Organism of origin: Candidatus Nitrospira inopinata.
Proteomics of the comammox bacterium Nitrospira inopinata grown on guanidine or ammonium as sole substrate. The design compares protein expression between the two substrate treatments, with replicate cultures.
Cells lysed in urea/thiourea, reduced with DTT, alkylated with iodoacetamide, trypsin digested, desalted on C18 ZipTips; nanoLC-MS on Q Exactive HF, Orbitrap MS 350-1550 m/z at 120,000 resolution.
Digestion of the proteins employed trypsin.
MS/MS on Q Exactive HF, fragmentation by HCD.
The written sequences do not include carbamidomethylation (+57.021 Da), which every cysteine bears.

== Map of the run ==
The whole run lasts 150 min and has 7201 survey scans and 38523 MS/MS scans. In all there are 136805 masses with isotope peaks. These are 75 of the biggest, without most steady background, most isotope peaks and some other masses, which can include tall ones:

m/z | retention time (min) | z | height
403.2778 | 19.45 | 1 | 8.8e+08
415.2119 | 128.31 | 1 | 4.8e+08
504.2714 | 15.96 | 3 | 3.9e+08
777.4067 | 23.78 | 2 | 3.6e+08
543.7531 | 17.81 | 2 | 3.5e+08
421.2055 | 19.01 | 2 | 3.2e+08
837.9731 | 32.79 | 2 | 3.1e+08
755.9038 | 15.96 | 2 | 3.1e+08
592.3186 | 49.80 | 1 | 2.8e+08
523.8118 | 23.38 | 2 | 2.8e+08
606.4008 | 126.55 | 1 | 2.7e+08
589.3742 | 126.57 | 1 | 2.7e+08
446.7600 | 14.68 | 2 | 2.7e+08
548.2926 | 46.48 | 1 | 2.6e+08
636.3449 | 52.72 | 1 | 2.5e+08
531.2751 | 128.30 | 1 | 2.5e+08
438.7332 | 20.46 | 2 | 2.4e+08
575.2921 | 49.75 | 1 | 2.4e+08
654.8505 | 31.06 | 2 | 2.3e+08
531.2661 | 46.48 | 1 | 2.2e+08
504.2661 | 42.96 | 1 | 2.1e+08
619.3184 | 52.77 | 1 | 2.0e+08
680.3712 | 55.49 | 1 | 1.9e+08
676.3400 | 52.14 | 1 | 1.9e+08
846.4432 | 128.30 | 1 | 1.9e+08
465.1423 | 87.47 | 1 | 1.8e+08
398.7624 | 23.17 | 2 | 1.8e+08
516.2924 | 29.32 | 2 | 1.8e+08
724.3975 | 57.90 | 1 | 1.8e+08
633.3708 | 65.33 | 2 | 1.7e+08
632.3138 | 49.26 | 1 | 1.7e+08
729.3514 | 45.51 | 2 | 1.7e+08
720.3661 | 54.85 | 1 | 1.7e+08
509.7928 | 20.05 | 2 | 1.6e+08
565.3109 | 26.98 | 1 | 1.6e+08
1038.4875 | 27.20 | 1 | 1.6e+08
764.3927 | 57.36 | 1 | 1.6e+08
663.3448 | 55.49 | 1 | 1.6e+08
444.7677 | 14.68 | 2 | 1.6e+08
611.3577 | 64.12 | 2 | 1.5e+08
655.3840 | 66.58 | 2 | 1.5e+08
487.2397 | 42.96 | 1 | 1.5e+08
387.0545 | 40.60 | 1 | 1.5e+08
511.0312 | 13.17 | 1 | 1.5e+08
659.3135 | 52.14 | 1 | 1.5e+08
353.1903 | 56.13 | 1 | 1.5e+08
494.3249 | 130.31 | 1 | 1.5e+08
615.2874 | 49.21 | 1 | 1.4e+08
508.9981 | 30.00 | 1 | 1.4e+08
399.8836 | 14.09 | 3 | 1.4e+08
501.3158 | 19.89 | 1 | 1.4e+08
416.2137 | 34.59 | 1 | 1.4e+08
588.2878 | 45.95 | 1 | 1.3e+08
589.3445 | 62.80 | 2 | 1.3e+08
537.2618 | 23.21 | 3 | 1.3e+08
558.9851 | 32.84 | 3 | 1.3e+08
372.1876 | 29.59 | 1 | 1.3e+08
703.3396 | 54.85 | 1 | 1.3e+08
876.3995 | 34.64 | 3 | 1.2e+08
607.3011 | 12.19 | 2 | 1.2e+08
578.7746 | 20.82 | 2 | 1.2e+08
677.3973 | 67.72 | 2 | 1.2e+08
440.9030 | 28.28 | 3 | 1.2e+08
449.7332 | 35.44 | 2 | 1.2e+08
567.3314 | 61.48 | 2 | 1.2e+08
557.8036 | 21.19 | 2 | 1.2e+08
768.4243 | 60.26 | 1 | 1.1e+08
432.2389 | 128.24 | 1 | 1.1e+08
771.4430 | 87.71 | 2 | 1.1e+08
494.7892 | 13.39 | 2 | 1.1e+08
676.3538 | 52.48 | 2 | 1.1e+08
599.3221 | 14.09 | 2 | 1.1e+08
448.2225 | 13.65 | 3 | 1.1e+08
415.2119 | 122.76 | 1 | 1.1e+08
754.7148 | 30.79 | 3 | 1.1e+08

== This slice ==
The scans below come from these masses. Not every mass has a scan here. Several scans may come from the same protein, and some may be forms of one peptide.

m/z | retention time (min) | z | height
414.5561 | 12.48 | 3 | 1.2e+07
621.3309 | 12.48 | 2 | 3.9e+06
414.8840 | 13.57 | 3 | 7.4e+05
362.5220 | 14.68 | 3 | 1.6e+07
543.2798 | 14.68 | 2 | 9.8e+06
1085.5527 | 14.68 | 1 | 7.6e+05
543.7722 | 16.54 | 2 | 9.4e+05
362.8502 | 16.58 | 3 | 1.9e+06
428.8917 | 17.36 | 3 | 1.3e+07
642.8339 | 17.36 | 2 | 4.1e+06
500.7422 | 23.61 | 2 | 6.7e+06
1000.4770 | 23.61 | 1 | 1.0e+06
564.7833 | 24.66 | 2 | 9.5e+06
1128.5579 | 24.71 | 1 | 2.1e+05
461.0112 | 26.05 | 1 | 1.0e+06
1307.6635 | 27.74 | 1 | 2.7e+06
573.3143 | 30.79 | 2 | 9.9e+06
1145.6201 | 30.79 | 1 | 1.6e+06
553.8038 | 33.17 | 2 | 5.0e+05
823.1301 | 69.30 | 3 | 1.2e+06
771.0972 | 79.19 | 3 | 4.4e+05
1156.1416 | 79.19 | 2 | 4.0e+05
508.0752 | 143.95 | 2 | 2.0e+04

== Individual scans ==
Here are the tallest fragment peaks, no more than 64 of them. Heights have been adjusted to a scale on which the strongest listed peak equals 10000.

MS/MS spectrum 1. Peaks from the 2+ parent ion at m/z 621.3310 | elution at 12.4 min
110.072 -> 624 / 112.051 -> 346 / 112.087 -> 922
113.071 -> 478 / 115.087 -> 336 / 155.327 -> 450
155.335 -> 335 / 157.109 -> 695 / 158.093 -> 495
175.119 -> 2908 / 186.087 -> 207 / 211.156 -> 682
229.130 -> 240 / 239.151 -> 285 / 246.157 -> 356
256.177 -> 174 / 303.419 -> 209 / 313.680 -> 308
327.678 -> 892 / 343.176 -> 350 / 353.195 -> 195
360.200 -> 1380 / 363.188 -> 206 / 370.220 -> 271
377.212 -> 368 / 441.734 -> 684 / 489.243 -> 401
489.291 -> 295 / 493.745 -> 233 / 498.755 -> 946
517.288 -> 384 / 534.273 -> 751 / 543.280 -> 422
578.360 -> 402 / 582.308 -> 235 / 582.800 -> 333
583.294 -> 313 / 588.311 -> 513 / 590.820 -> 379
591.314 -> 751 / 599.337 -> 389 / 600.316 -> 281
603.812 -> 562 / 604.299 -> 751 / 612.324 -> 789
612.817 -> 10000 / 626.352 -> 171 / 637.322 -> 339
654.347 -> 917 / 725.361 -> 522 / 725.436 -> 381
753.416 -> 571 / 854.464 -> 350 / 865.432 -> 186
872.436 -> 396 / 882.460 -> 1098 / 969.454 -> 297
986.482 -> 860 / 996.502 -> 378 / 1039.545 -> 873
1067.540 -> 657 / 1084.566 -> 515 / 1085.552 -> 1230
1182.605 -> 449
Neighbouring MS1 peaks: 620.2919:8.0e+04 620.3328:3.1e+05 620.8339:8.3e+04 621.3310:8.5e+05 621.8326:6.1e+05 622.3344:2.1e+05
Interpreted peaks: 110.072 imm. H, 112.087 imm. R-NH3, 157.109 y1-H2O, 158.093 y1-NH3, 175.119 y1, 186.087 internal-NA, 229.130 y2-NH3, 239.151 b2-NH3, 246.157 y2, 256.177 b2, 327.678 b5(2+), 343.176 y3-NH3, 353.195 b3-NH3, 360.200 y3, 363.188 y6(2+), 370.220 b3, 377.212 b6(2+), 441.734 b7(2+), 489.243 y4, 489.291 a4, 493.745 y8(2+), 498.755 b8(2+), 517.288 b4, 534.273 b9(2+), 543.280 y9(2+), 588.311 y5, 612.324 prec-H2O(2+), 612.817 prec-NH3(2+), 626.352 a5, 637.322 b5-NH3, 654.347 b5, 753.416 b6, 854.464 a7, 865.432 b7-NH3, 872.436 y7, 882.460 b7, 969.454 y8-NH3, 986.482 y8, 996.502 b8, 1039.545 a9, 1067.540 b9, 1085.552 y9
Assignment: RVNFHVENAR (0.99)
Protein: DNA-directed RNA polymerase subunit alpha (rpoA, A0A0S4KU95, Candidatus Nitrospira)

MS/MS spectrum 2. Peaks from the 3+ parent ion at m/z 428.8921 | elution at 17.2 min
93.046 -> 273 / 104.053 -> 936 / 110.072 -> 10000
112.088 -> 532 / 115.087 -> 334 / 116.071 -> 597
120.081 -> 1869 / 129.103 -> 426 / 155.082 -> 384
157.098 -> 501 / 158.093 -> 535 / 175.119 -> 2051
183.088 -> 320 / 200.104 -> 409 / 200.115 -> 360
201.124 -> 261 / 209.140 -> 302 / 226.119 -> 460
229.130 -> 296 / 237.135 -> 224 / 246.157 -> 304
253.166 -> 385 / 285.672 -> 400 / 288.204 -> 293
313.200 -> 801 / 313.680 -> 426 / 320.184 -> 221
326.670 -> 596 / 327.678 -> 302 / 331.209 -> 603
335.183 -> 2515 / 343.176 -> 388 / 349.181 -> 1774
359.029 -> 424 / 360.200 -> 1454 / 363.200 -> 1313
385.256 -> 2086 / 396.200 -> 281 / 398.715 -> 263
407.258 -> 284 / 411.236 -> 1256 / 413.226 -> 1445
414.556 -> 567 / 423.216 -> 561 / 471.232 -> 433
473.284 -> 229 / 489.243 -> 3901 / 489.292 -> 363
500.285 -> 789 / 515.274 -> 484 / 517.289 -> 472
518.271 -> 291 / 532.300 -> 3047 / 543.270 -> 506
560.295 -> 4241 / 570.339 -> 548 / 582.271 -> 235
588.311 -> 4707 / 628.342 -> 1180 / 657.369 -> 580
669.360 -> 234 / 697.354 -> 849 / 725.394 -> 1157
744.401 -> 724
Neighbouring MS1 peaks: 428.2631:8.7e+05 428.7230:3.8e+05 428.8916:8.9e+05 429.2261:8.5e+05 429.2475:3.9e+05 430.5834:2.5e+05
Compared with scan 1, this peptide measures about 43.01 Da heavier. The peaks in common include that scan's y1, y2, y3, y4 and y5. Moved by the same mass, divided by the ion's charge: that scan's b3 to 413.226, b4 to 560.295, b5 to 697.354, b5(2+) to 349.181, b6(2+) to 398.715.
Interpreted peaks: 110.072 imm. H, 112.088 imm. R-NH3, 120.081 imm. F, 158.093 y1-NH3, 175.119 y1, 200.115 b1, 209.140 internal-HV-CO, 229.130 y2-NH3, 237.135 internal-HV, 246.157 y2, 343.176 y3-NH3, 349.181 b5(2+), 360.200 y3, 396.200 b3-NH3, 398.715 b6(2+), 413.226 b3, 423.216 prec-NH3(3+), 471.232 y4-H2O, 489.243 y4, 532.300 a4, 560.295 b4, 588.311 y5, 669.360 a5, 697.354 b5
Assignment: (+43.01)-RVNFHVENAR (0.85) or something unlisted (0.15)
Protein: DNA-directed RNA polymerase subunit alpha (rpoA, A0A0S4KU95, Candidatus Nitrospira)

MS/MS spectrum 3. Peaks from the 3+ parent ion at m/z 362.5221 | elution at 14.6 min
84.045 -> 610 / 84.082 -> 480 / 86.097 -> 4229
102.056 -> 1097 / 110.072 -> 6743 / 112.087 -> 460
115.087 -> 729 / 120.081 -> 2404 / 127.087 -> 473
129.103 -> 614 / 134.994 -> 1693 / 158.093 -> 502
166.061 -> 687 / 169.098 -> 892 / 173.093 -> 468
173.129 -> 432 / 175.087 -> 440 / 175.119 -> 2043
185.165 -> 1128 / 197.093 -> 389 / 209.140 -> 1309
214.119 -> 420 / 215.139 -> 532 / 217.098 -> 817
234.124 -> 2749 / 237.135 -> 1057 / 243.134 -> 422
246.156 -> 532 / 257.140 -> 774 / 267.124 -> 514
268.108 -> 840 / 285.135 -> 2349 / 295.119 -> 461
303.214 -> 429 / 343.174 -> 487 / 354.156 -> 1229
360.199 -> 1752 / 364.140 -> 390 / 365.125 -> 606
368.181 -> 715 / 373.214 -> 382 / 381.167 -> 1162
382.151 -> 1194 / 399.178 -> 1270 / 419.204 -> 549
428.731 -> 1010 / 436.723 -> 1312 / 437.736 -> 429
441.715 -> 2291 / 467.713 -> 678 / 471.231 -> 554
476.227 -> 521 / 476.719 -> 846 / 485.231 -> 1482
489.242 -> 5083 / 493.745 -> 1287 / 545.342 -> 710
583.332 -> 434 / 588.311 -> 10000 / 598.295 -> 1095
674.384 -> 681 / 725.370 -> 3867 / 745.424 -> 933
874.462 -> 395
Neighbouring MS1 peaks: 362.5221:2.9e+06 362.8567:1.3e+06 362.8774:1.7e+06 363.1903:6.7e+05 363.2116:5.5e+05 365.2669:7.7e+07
Against scan 1, this peptide measures about 156.10 Da lighter. Recurring here: scan 1's y1, y2, y3, y4, y5 and y8(2+). Shifted by that mass: that scan's b3 to 214.119 (b2 here).
Interpreted peaks: 84.045 imm. E-H2O, 102.056 imm. E, 110.072 imm. H, 112.087 imm. R-NH3, 120.081 imm. F, 158.093 y1-NH3, 175.119 y1, 197.093 b2-NH3, 209.140 internal-HV-CO, 214.119 b2, 237.135 internal-HV, 246.156 y2, 257.140 internal-FH-CO, 285.135 internal-FH, 343.174 b3-H2O, 360.199 y3, 399.178 internal-NFH, 436.723 y7(2+), 471.231 y4-H2O, 485.231 y8-NH3(2+), 489.242 y4, 493.745 y8(2+), 588.311 y5, 725.370 y6
Assignment: VNFHVENAR (0.99)
Protein: DNA-directed RNA polymerase subunit alpha (rpoA, A0A0S4KU95, Candidatus Nitrospira)
Another precursor seems to contribute: VIEAELERK [z=3] - 303.214 y2, 545.342 y4, 674.384 y5, 745.424 y6, 874.462 y7

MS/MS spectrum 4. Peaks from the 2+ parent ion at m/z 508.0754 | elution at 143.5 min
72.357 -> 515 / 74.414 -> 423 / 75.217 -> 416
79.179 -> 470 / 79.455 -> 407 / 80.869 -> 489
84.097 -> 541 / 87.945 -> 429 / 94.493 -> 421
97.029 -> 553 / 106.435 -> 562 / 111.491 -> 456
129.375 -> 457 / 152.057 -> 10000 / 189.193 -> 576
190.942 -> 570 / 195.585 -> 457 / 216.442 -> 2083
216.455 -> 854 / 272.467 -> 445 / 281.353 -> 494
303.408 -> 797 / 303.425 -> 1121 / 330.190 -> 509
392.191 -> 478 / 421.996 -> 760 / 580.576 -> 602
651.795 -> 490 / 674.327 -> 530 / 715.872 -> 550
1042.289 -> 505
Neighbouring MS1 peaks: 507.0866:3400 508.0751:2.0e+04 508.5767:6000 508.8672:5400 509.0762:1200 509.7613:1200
Interpreted peaks: no ion series assigned
Assignment: no confident match

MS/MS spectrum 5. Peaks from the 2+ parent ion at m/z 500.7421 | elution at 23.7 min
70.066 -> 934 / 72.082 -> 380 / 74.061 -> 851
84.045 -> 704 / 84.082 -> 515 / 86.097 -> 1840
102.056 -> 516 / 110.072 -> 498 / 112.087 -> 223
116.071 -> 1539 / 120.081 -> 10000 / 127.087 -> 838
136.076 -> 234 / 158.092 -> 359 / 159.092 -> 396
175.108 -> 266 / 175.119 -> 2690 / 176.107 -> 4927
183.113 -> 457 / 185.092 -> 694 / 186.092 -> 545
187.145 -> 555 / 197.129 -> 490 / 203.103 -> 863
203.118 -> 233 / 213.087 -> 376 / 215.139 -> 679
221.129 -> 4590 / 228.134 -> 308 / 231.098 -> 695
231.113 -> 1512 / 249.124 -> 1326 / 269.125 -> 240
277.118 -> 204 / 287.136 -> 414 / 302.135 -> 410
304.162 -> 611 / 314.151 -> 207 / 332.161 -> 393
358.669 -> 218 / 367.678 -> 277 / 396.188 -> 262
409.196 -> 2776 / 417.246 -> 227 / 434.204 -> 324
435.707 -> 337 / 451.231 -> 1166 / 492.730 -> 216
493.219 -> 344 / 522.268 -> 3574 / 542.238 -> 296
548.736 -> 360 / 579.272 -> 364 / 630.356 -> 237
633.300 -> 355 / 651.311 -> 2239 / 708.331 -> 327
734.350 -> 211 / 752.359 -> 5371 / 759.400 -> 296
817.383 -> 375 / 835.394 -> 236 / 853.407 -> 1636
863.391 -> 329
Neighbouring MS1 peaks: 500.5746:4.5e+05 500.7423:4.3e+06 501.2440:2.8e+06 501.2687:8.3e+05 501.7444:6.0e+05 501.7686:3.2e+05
Interpreted peaks: 74.061 imm. T, 84.045 imm. E-H2O, 102.056 imm. E, 112.087 imm. R-NH3, 120.081 imm. F, 158.092 y1-NH3, 175.108 internal-TT-CO, 175.119 y1, 185.092 internal-TT-H2O, 203.103 internal-TT, 213.087 internal-TE-H2O, 221.129 a2, 231.098 internal-TE, 231.113 b2-H2O, 249.124 b2, 277.118 internal-FE, 287.136 y2-NH3, 302.135 internal-TEA, 304.162 y2, 332.161 b3-H2O, 367.678 y6-H2O(2+), 434.204 y3-NH3, 451.231 y3, 522.268 y4, 633.300 y5-H2O, 651.311 y5, 734.350 y6-H2O, 752.359 y6, 835.394 y7-H2O, 853.407 y7
Assignment: FTTEAFER (0.99)
Protein: DNA-directed RNA polymerase subunit alpha (rpoA, A0A0S4KU95, Candidatus Nitrospira)

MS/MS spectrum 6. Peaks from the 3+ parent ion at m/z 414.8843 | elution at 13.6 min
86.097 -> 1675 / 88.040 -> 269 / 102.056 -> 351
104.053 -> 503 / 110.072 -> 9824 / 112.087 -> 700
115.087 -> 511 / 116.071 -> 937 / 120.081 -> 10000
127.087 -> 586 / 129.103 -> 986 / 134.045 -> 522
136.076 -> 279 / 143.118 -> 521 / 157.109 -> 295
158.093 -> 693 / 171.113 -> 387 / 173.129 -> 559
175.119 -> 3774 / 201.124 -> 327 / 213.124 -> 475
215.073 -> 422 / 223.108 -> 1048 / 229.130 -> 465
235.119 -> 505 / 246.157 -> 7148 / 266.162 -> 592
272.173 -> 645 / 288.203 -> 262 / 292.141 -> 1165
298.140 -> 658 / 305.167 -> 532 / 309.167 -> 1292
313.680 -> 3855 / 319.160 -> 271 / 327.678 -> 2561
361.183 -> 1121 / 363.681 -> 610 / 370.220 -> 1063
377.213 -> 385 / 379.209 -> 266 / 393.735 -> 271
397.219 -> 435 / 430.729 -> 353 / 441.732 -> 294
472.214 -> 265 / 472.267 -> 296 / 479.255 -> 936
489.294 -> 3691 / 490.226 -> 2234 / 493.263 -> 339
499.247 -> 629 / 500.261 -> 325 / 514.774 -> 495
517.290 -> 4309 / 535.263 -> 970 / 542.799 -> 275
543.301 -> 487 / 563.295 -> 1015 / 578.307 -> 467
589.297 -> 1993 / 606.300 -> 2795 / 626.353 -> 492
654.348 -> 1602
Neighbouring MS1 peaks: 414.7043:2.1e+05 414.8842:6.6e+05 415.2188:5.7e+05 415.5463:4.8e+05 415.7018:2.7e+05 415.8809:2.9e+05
Relative to scan 1, this peptide measures about 0.98 Da heavier. Recurring here: that scan's b3, b4, b5, b5(2+), b6(2+), b7(2+), y1 and y2. Moved by the same mass, divided by the ion's charge: that scan's b8(2+) to 499.247, y3 to 361.183, y4 to 490.226, y5 to 589.297, y6(2+) to 363.681.
Interpreted peaks: 102.056 imm. E, 110.072 imm. H, 112.087 imm. R-NH3, 120.081 imm. F, 157.109 y1-H2O, 158.093 y1-NH3, 175.119 y1, 229.130 y2-NH3, 246.157 y2, 327.678 b5(2+), 361.183 y3, 363.681 y6(2+), 370.220 b3, 377.213 b6(2+), 441.732 b7(2+), 472.214 y4-H2O, 489.294 a4, 490.226 y4, 499.247 b8(2+), 500.261 b4-NH3, 517.290 b4, 535.263 y9-NH3(2+), 589.297 y5, 626.353 a5, 654.348 b5
Assignment: RVNFHVEN(+0.98)AR (0.99)
Protein: DNA-directed RNA polymerase subunit alpha (rpoA, A0A0S4KU95, Candidatus Nitrospira)

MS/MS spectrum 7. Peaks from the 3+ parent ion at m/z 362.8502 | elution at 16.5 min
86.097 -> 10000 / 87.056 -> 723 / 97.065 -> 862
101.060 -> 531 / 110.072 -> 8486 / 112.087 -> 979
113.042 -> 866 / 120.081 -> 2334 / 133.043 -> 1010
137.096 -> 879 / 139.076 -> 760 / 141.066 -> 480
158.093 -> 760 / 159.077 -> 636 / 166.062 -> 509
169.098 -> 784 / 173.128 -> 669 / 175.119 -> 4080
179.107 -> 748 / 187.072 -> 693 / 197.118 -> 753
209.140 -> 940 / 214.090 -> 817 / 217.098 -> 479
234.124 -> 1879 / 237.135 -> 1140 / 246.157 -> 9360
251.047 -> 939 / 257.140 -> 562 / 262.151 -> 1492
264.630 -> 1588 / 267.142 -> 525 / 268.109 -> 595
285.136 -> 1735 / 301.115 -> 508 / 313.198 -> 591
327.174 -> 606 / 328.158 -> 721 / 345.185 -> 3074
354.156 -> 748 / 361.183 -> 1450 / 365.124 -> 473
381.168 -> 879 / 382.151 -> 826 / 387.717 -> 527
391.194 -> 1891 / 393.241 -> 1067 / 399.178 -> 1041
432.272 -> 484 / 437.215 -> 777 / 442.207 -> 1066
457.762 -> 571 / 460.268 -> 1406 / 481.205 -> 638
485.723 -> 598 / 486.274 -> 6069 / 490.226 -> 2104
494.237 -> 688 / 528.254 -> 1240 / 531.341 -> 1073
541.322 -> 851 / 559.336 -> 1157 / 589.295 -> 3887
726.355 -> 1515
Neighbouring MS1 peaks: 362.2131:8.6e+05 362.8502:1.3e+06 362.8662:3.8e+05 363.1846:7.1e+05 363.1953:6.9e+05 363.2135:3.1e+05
Against scan 3, this peptide measures about 0.98 Da heavier. Recurring here: that scan's y1 and y2. Moved by the same mass, divided by the ion's charge: scan 3's y4 to 490.226, y5 to 589.295, y7(2+) to 437.215, y8(2+) to 494.237.
Interpreted peaks: 87.056 imm. N, 110.072 imm. H, 112.087 imm. R-NH3, 120.081 imm. F, 158.093 y1-NH3, 175.119 y1, 246.157 y2, 361.183 b3, 399.178 internal-NFH, 437.215 y7(2+), 481.205 internal-HVEN(+0.98), 485.723 y8-NH3(2+), 490.226 y4, 494.237 y8(2+), 589.295 y5, 726.355 b6
Assignment: VNFHVEN(+0.98)AR (0.99)
Protein: DNA-directed RNA polymerase subunit alpha (rpoA, A0A0S4KU95, Candidatus Nitrospira)

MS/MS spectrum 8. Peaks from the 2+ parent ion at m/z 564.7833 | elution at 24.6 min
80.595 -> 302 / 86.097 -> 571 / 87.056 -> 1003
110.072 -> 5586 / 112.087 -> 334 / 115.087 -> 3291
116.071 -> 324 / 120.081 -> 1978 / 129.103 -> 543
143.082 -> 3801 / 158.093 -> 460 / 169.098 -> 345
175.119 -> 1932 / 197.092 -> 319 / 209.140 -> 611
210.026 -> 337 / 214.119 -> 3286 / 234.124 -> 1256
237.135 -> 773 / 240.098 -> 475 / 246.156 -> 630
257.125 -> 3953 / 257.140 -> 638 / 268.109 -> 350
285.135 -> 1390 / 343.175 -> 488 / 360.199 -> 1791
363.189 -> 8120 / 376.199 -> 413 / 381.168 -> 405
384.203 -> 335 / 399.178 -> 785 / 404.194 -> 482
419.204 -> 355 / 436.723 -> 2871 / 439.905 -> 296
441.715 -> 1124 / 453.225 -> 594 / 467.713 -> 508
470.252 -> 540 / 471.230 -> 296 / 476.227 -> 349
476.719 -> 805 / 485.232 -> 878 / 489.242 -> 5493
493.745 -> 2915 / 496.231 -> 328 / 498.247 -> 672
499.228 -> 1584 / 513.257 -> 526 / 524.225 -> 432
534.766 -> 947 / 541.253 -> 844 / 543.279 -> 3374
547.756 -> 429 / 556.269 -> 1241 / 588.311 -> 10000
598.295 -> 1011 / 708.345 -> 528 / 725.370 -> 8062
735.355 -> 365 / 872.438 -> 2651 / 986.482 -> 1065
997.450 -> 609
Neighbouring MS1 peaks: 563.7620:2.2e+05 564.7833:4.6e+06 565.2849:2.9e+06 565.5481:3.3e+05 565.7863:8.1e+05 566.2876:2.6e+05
Compared with scan 3, this peptide measures about 43.01 Da heavier. The peaks in common include that scan's y1, y2, y3, y4, y5, y6, y7(2+) and y8(2+). Moved by the same mass: that scan's b2 to 257.125.
Interpreted peaks: 87.056 imm. N, 110.072 imm. H, 112.087 imm. R-NH3, 115.087 a1, 120.081 imm. F, 143.082 b1, 158.093 y1-NH3, 175.119 y1, 209.140 internal-HV-CO, 237.135 internal-HV, 240.098 b2-NH3, 246.156 y2, 257.125 b2, 257.140 internal-FH-CO, 285.135 internal-FH, 343.175 y3-NH3, 360.199 y3, 363.189 y6(2+), 376.199 a3, 384.203 internal-FHV, 399.178 internal-NFH, 404.194 b3, 436.723 y7(2+), 471.230 y4-H2O, 485.232 y8-NH3(2+), 489.242 y4, 493.745 y8(2+), 498.247 internal-NFHV, 513.257 a4, 524.225 b4-NH3, 541.253 b4, 556.269 prec-NH3(2+), 588.311 y5, 708.345 y6-NH3, 725.370 y6, 872.438 y7, 986.482 y8
Assignment: (+43.01)-VNFHVENAR (0.90)
Protein: DNA-directed RNA polymerase subunit alpha (rpoA, A0A0S4KU95, Candidatus Nitrospira)

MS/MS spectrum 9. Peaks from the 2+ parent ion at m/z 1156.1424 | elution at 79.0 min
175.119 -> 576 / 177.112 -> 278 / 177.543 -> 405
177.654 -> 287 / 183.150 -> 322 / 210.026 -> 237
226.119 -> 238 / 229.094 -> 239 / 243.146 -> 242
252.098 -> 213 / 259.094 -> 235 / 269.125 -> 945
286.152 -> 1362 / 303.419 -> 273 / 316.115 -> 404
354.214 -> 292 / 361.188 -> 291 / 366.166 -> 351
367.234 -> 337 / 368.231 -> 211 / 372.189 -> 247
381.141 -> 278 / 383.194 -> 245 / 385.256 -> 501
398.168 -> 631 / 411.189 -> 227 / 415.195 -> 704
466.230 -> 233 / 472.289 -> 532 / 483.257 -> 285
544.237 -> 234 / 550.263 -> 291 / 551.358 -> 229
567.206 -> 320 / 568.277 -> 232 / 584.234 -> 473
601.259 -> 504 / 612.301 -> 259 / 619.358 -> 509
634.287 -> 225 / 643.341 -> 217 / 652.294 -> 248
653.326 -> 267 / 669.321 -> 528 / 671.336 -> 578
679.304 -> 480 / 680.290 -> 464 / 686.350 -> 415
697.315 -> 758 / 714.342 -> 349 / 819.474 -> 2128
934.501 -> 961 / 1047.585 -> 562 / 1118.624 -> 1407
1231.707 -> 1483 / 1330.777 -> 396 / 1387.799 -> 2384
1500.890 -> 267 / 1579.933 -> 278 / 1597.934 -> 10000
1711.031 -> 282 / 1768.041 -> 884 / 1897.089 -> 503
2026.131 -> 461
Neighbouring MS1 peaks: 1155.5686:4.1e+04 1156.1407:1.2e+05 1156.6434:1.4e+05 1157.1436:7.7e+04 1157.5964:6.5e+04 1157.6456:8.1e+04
Interpreted peaks: 175.119 y1, 259.094 internal-EE, 269.125 b2-NH3, 286.152 b2, 316.115 internal-EEG, 367.234 internal-PIGV, 368.231 y3-NH3, 385.256 y3, 398.168 b3-NH3, 415.195 b3, 472.289 y4, 544.237 b4, 551.358 internal-PIGVIA, 584.234 b5-NH3, 601.259 b5, 619.358 y5, 686.350 a6, 697.315 b6-NH3, 714.342 b6, 819.474 y7, 934.501 y8, 1047.585 y9, 1118.624 y10, 1231.707 y11, 1330.777 y12, 1387.799 y13, 1500.890 y14, 1579.933 y15-H2O, 1597.934 y15, 1711.031 y16, 1768.041 y17, 1897.089 y18, 2026.131 y19
Assignment: NK(+43.01)EEGLPIGVIAIDSIFSPIR (0.85) or (+43.01)-NKEEGLPIGVIAIDSIFSPIR (0.05)
Protein: DNA-directed RNA polymerase subunit alpha (rpoA, A0A0S4KU95, Candidatus Nitrospira)

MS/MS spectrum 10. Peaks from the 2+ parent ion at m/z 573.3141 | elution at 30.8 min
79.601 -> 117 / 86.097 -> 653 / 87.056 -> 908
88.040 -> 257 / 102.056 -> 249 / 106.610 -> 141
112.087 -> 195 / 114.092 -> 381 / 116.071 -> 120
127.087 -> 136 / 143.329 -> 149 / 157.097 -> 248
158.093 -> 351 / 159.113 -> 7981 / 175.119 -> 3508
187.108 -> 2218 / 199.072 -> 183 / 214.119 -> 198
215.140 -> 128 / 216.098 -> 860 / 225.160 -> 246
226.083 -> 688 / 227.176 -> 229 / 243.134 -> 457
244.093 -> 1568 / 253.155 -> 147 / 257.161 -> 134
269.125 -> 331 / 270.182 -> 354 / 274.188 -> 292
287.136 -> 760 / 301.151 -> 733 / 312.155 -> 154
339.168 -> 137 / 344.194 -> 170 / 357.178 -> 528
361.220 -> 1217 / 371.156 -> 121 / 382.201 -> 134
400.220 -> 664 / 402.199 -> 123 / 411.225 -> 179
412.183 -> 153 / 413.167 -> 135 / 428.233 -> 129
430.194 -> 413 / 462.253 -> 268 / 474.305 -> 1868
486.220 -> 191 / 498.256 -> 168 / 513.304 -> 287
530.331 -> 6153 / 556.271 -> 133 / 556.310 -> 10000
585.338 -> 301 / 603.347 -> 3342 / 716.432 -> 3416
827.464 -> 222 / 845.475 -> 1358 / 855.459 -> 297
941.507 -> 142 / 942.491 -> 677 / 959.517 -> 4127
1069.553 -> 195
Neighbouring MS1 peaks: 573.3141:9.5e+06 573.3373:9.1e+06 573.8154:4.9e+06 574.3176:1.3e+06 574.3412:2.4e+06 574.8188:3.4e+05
Interpreted peaks: 86.097 imm. L/I, 87.056 imm. N, 102.056 imm. E, 112.087 imm. R-NH3, 158.093 y1-NH3, 159.113 a2, 175.119 y1, 187.108 b2, 214.119 internal-VN, 215.140 internal-EL-CO, 216.098 internal-NE-CO, 226.083 internal-NE-H2O, 243.134 internal-EL, 244.093 internal-NE, 257.161 y2-NH3, 274.188 y2, 301.151 b3, 339.168 internal-NEL-H2O, 344.194 y3-NH3, 357.178 internal-NEL, 361.220 y3, 402.199 a4, 412.183 b4-H2O, 413.167 b4-NH3, 430.194 b4, 474.305 y4, 486.220 internal-NELE, 585.338 y5-H2O, 603.347 y5, 716.432 y6, 827.464 y7-H2O, 845.475 y7, 941.507 y8-H2O, 942.491 y8-NH3, 959.517 y8
Assignment: SVNELELSVR (0.99)
Protein: DNA-directed RNA polymerase subunit alpha (rpoA, A0A0S4KU95, Candidatus Nitrospira)

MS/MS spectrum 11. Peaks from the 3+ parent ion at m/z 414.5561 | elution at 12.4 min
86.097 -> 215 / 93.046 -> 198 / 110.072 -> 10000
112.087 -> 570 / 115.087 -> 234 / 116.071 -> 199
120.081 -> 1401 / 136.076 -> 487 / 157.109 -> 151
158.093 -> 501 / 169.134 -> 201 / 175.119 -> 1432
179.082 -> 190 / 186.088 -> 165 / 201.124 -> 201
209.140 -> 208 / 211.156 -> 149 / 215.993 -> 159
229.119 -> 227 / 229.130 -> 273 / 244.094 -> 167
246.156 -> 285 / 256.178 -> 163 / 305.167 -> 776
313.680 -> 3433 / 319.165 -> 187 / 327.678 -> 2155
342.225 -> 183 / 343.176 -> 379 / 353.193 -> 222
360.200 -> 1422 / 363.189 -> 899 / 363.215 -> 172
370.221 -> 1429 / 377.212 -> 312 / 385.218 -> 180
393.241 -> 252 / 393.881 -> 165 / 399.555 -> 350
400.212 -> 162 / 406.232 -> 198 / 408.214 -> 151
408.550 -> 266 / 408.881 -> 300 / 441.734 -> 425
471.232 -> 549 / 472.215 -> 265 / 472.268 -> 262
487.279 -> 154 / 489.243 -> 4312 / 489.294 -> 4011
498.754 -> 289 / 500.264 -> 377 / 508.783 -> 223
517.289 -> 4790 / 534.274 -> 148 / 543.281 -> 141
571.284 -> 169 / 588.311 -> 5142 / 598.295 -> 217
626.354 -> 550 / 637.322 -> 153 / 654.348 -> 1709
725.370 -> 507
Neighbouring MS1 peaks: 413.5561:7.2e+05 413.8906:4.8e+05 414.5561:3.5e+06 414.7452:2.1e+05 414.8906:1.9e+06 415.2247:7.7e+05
The same neutral mass as scan 1, in a different charge state and at about the same time. Shared peaks include that scan's b9(2+), y1, y2, y3, y4, y5, y6(2+) and y9(2+).
Interpreted peaks: 110.072 imm. H, 112.087 imm. R-NH3, 120.081 imm. F, 157.109 y1-H2O, 158.093 y1-NH3, 175.119 y1, 186.088 internal-NA, 201.124 internal-VE-CO, 229.119 internal-VE, 229.130 y2-NH3, 244.094 internal-EN, 246.156 y2, 256.178 b2, 319.165 b5-NH3(2+), 327.678 b5(2+), 342.225 a3, 343.176 y3-NH3, 353.193 b3-NH3, 360.200 y3, 363.189 y6(2+), 370.221 b3, 377.212 b6(2+), 408.550 prec-H2O(3+), 408.881 prec-NH3(3+), 441.734 b7(2+), 471.232 y4-H2O, 472.215 y4-NH3, 489.243 y4, 489.294 a4, 498.754 b8(2+), 500.264 b4-NH3, 517.289 b4, 534.274 b9(2+), 543.281 y9(2+), 571.284 y5-NH3, 588.311 y5, 626.354 a5, 637.322 b5-NH3, 654.348 b5, 725.370 y6
Assignment: RVNFHVENAR (0.99)
Protein: DNA-directed RNA polymerase subunit alpha (rpoA, A0A0S4KU95, Candidatus Nitrospira)

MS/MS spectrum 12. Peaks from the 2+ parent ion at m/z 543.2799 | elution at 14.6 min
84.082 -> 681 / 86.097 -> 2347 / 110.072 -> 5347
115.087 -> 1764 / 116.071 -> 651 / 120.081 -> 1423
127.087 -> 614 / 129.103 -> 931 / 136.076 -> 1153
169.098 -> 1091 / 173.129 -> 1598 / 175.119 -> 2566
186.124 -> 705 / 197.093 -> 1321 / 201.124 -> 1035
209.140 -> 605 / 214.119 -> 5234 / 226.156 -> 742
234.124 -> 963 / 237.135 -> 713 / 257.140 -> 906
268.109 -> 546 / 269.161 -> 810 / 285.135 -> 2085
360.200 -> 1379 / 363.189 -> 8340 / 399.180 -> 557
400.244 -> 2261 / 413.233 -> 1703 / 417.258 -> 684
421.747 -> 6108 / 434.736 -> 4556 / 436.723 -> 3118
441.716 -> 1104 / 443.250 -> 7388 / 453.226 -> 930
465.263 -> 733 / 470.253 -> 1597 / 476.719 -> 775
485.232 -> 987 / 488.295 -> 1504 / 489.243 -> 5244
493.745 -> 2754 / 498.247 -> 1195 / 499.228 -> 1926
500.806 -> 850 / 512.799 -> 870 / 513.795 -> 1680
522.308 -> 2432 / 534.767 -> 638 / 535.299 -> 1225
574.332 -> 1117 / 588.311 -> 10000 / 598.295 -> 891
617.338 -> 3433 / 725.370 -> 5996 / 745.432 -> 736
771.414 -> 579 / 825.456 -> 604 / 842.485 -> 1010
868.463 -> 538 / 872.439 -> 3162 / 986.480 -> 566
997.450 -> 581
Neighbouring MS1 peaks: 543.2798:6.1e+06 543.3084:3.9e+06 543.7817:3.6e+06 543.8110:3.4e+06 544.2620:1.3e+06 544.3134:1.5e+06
The same neutral mass as scan 3, in a different charge state and at about the same time. Shared peaks include that scan's b2, y1, y3, y4, y5, y6, y7(2+) and y8(2+).
Interpreted peaks: 110.072 imm. H, 120.081 imm. F, 175.119 y1, 186.124 a2, 197.093 b2-NH3, 209.140 internal-HV-CO, 214.119 b2, 237.135 internal-HV, 257.140 internal-FH-CO, 285.135 internal-FH, 360.200 y3, 363.189 y6(2+), 399.180 internal-NFH, 436.723 y7(2+), 470.253 a4, 485.232 y8-NH3(2+), 489.243 y4, 493.745 y8(2+), 498.247 b4, 534.767 prec-NH3(2+), 588.311 y5, 725.370 y6, 872.439 y7, 986.480 y8
Assignment: VNFHVENAR (0.99)
Protein: DNA-directed RNA polymerase subunit alpha (rpoA, A0A0S4KU95, Candidatus Nitrospira)

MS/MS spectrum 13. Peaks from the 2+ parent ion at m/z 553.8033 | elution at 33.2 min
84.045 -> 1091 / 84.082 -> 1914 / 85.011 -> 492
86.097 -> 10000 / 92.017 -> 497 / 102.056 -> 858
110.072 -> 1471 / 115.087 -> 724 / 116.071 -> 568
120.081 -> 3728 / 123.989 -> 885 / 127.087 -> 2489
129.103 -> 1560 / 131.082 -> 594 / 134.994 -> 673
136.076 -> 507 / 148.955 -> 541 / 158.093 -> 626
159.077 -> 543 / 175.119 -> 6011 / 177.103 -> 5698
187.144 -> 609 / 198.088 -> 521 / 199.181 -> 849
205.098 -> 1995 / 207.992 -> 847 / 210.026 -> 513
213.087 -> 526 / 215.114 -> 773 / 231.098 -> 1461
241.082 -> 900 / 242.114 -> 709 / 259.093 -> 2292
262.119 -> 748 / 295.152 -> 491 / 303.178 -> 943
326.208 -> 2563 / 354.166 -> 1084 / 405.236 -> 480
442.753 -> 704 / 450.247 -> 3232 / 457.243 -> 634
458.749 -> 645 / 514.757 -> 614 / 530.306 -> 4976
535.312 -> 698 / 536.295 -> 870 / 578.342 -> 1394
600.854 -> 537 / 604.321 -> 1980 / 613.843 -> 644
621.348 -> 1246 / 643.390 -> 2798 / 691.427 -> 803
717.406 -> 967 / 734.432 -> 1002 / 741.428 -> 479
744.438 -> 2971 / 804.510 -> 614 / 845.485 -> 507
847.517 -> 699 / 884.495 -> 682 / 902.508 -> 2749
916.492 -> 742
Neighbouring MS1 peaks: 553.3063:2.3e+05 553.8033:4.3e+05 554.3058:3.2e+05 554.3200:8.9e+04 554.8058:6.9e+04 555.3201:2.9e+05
Interpreted peaks: 86.097 imm. L/I, 120.081 imm. F, 131.082 internal-GT-CO, 158.093 y1-NH3, 159.077 internal-GT, 175.119 y1, 177.103 a2, 205.098 b2, 262.119 b3, 442.753 y9-H2O(2+), 530.306 y5, 643.390 y6, 744.438 y7, 845.485 y8, 884.495 y9-H2O, 902.508 y9
Assignment: GFGTTIGNALR (0.99)
Protein: DNA-directed RNA polymerase subunit alpha (rpoA, A0A0S4KU95, Candidatus Nitrospira)

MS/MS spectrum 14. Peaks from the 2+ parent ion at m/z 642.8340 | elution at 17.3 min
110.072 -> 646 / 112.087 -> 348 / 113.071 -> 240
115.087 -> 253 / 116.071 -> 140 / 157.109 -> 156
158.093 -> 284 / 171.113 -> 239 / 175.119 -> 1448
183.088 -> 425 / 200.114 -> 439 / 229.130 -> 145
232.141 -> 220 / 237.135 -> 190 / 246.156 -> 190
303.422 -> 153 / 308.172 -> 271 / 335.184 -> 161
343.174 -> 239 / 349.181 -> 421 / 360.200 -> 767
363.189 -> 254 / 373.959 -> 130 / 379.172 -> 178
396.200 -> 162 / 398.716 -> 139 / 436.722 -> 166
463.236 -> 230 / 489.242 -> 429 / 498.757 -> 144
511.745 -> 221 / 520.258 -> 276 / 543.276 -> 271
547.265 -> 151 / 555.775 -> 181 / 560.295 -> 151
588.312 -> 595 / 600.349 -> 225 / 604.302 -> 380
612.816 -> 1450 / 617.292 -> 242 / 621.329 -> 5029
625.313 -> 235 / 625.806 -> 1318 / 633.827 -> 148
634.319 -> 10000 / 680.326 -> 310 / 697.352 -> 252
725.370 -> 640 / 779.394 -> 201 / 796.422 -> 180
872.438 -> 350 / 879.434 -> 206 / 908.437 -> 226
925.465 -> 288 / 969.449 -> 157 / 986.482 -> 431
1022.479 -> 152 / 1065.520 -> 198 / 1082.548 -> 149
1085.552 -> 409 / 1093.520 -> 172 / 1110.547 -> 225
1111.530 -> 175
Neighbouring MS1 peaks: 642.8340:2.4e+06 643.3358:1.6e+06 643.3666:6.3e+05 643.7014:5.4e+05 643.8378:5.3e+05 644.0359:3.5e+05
Same neutral mass as scan 2, at another charge and at about the same time. Recurring here: that scan's b5, b5(2+), b6(2+), y1, y2, y3, y4 and y5.
Interpreted peaks: 110.072 imm. H, 112.087 imm. R-NH3, 157.109 y1-H2O, 158.093 y1-NH3, 175.119 y1, 200.114 b1, 229.130 y2-NH3, 237.135 internal-HV, 246.156 y2, 343.174 y3-NH3, 349.181 b5(2+), 360.200 y3, 363.189 y6(2+), 396.200 b3-NH3, 398.716 b6(2+), 436.722 y7(2+), 463.236 b7(2+), 489.242 y4, 511.745 b8-NH3(2+), 520.258 b8(2+), 543.276 y9(2+), 547.265 b9-NH3(2+), 555.775 b9(2+), 560.295 b4, 588.312 y5, 633.827 prec-H2O(2+), 634.319 prec-NH3(2+), 680.326 b5-NH3, 697.352 b5, 725.370 y6, 779.394 b6-NH3, 796.422 b6, 872.438 y7, 908.437 b7-NH3, 925.465 b7, 969.449 y8-NH3, 986.482 y8, 1022.479 b8-NH3, 1082.548 a9, 1085.552 y9, 1093.520 b9-NH3, 1110.547 b9
Assignment: (+43.01)-RVNFHVENAR (0.85) or something unlisted (0.15)
Protein: DNA-directed RNA polymerase subunit alpha (rpoA, A0A0S4KU95, Candidatus Nitrospira)

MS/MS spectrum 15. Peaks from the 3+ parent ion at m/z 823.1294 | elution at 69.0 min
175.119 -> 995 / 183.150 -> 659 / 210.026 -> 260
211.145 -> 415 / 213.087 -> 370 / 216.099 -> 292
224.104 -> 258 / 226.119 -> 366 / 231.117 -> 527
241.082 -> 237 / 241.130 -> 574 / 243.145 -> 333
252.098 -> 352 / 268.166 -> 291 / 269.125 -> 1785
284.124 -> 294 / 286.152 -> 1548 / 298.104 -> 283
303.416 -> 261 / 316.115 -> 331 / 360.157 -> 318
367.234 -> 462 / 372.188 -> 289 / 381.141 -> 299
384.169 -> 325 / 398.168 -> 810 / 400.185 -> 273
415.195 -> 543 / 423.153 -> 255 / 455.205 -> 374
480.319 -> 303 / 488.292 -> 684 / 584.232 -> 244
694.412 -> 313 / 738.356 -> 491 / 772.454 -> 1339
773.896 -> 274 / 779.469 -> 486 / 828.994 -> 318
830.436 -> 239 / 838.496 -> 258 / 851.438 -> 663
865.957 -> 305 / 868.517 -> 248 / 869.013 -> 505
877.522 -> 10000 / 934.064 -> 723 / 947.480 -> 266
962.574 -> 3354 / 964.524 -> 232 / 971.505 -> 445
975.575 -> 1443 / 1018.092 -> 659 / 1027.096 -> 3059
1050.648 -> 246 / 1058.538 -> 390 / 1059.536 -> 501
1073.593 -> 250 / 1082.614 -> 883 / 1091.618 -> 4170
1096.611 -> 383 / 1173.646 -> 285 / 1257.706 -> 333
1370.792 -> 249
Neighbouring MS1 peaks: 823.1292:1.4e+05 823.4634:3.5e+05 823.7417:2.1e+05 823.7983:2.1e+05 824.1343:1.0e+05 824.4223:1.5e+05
Interpreted peaks: 175.119 y1, 183.150 internal-LP-CO, 211.145 internal-LP, 268.166 internal-GLP, 269.125 b2-NH3, 286.152 b2, 298.104 internal-EEG-H2O, 316.115 internal-EEG, 367.234 internal-PIGV, 398.168 b3-NH3, 415.195 b3, 480.319 internal-PIGVI, 488.292 y8(2+), 584.232 b5-NH3, 694.412 y12(2+), 772.454 y14(2+), 828.994 y15(2+), 868.517 y16-H2O(2+), 869.013 y16-NH3(2+), 877.522 y16(2+), 934.064 y17(2+), 962.574 y18(2+), 975.575 y8, 1018.092 y19-H2O(2+), 1027.096 y19(2+), 1082.614 y20-H2O(2+), 1091.618 y20(2+), 1257.706 y11-NH3, 1370.792 y12-NH3
Assignment: NK(+43.01)EEGLPIGVIAIDSIFSPIRR (0.40) or something unlisted (0.60)
Protein: DNA-directed RNA polymerase subunit alpha (rpoA, A0A0S4KU95, Candidatus Nitrospira), if the peptide is right

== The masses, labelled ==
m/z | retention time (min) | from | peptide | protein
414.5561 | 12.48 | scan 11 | RVNFHVENAR | rpoA
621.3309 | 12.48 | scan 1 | RVNFHVENAR | rpoA
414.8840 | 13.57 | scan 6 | RVNFHVEN(+0.98)AR | rpoA
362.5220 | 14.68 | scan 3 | VNFHVENAR | rpoA
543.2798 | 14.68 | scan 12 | VNFHVENAR | rpoA
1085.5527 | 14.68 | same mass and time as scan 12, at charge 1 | VNFHVENAR | rpoA
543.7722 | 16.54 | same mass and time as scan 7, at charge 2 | VNFHVEN(+0.98)AR | rpoA
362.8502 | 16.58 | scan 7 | VNFHVEN(+0.98)AR | rpoA
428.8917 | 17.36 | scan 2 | (+43.01)-RVNFHVENAR | rpoA
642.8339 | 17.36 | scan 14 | (+43.01)-RVNFHVENAR | rpoA
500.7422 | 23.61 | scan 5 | FTTEAFER | rpoA
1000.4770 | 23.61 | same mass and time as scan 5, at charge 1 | FTTEAFER | rpoA
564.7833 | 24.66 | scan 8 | (+43.01)-VNFHVENAR | rpoA
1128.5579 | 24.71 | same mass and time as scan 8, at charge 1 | (+43.01)-VNFHVENAR | rpoA
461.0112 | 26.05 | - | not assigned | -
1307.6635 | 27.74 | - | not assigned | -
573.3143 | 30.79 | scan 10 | SVNELELSVR | rpoA
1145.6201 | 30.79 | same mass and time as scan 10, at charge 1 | SVNELELSVR | rpoA
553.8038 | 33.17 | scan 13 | GFGTTIGNALR | rpoA
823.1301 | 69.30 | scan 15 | NK(+43.01)EEGLPIGVIAIDSIFSPIRR (only a guess) | rpoA, if the peptide is right
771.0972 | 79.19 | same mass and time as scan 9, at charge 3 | NK(+43.01)EEGLPIGVIAIDSIFSPIR (site uncertain) | rpoA
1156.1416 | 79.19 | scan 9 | NK(+43.01)EEGLPIGVIAIDSIFSPIR (site uncertain) | rpoA
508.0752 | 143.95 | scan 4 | not assigned | -

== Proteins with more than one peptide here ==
- Scans 1, 2, 3, 5, 6, 7, 8, 9, 10, 11, 12, 13 and 14: 6 peptides of DNA-directed RNA polymerase subunit alpha (rpoA, A0A0S4KU95, Candidatus Nitrospira). These scans cover residues 44-62, 175-205 and 274-283 of its 349 residues. Scan 15 may belong here too.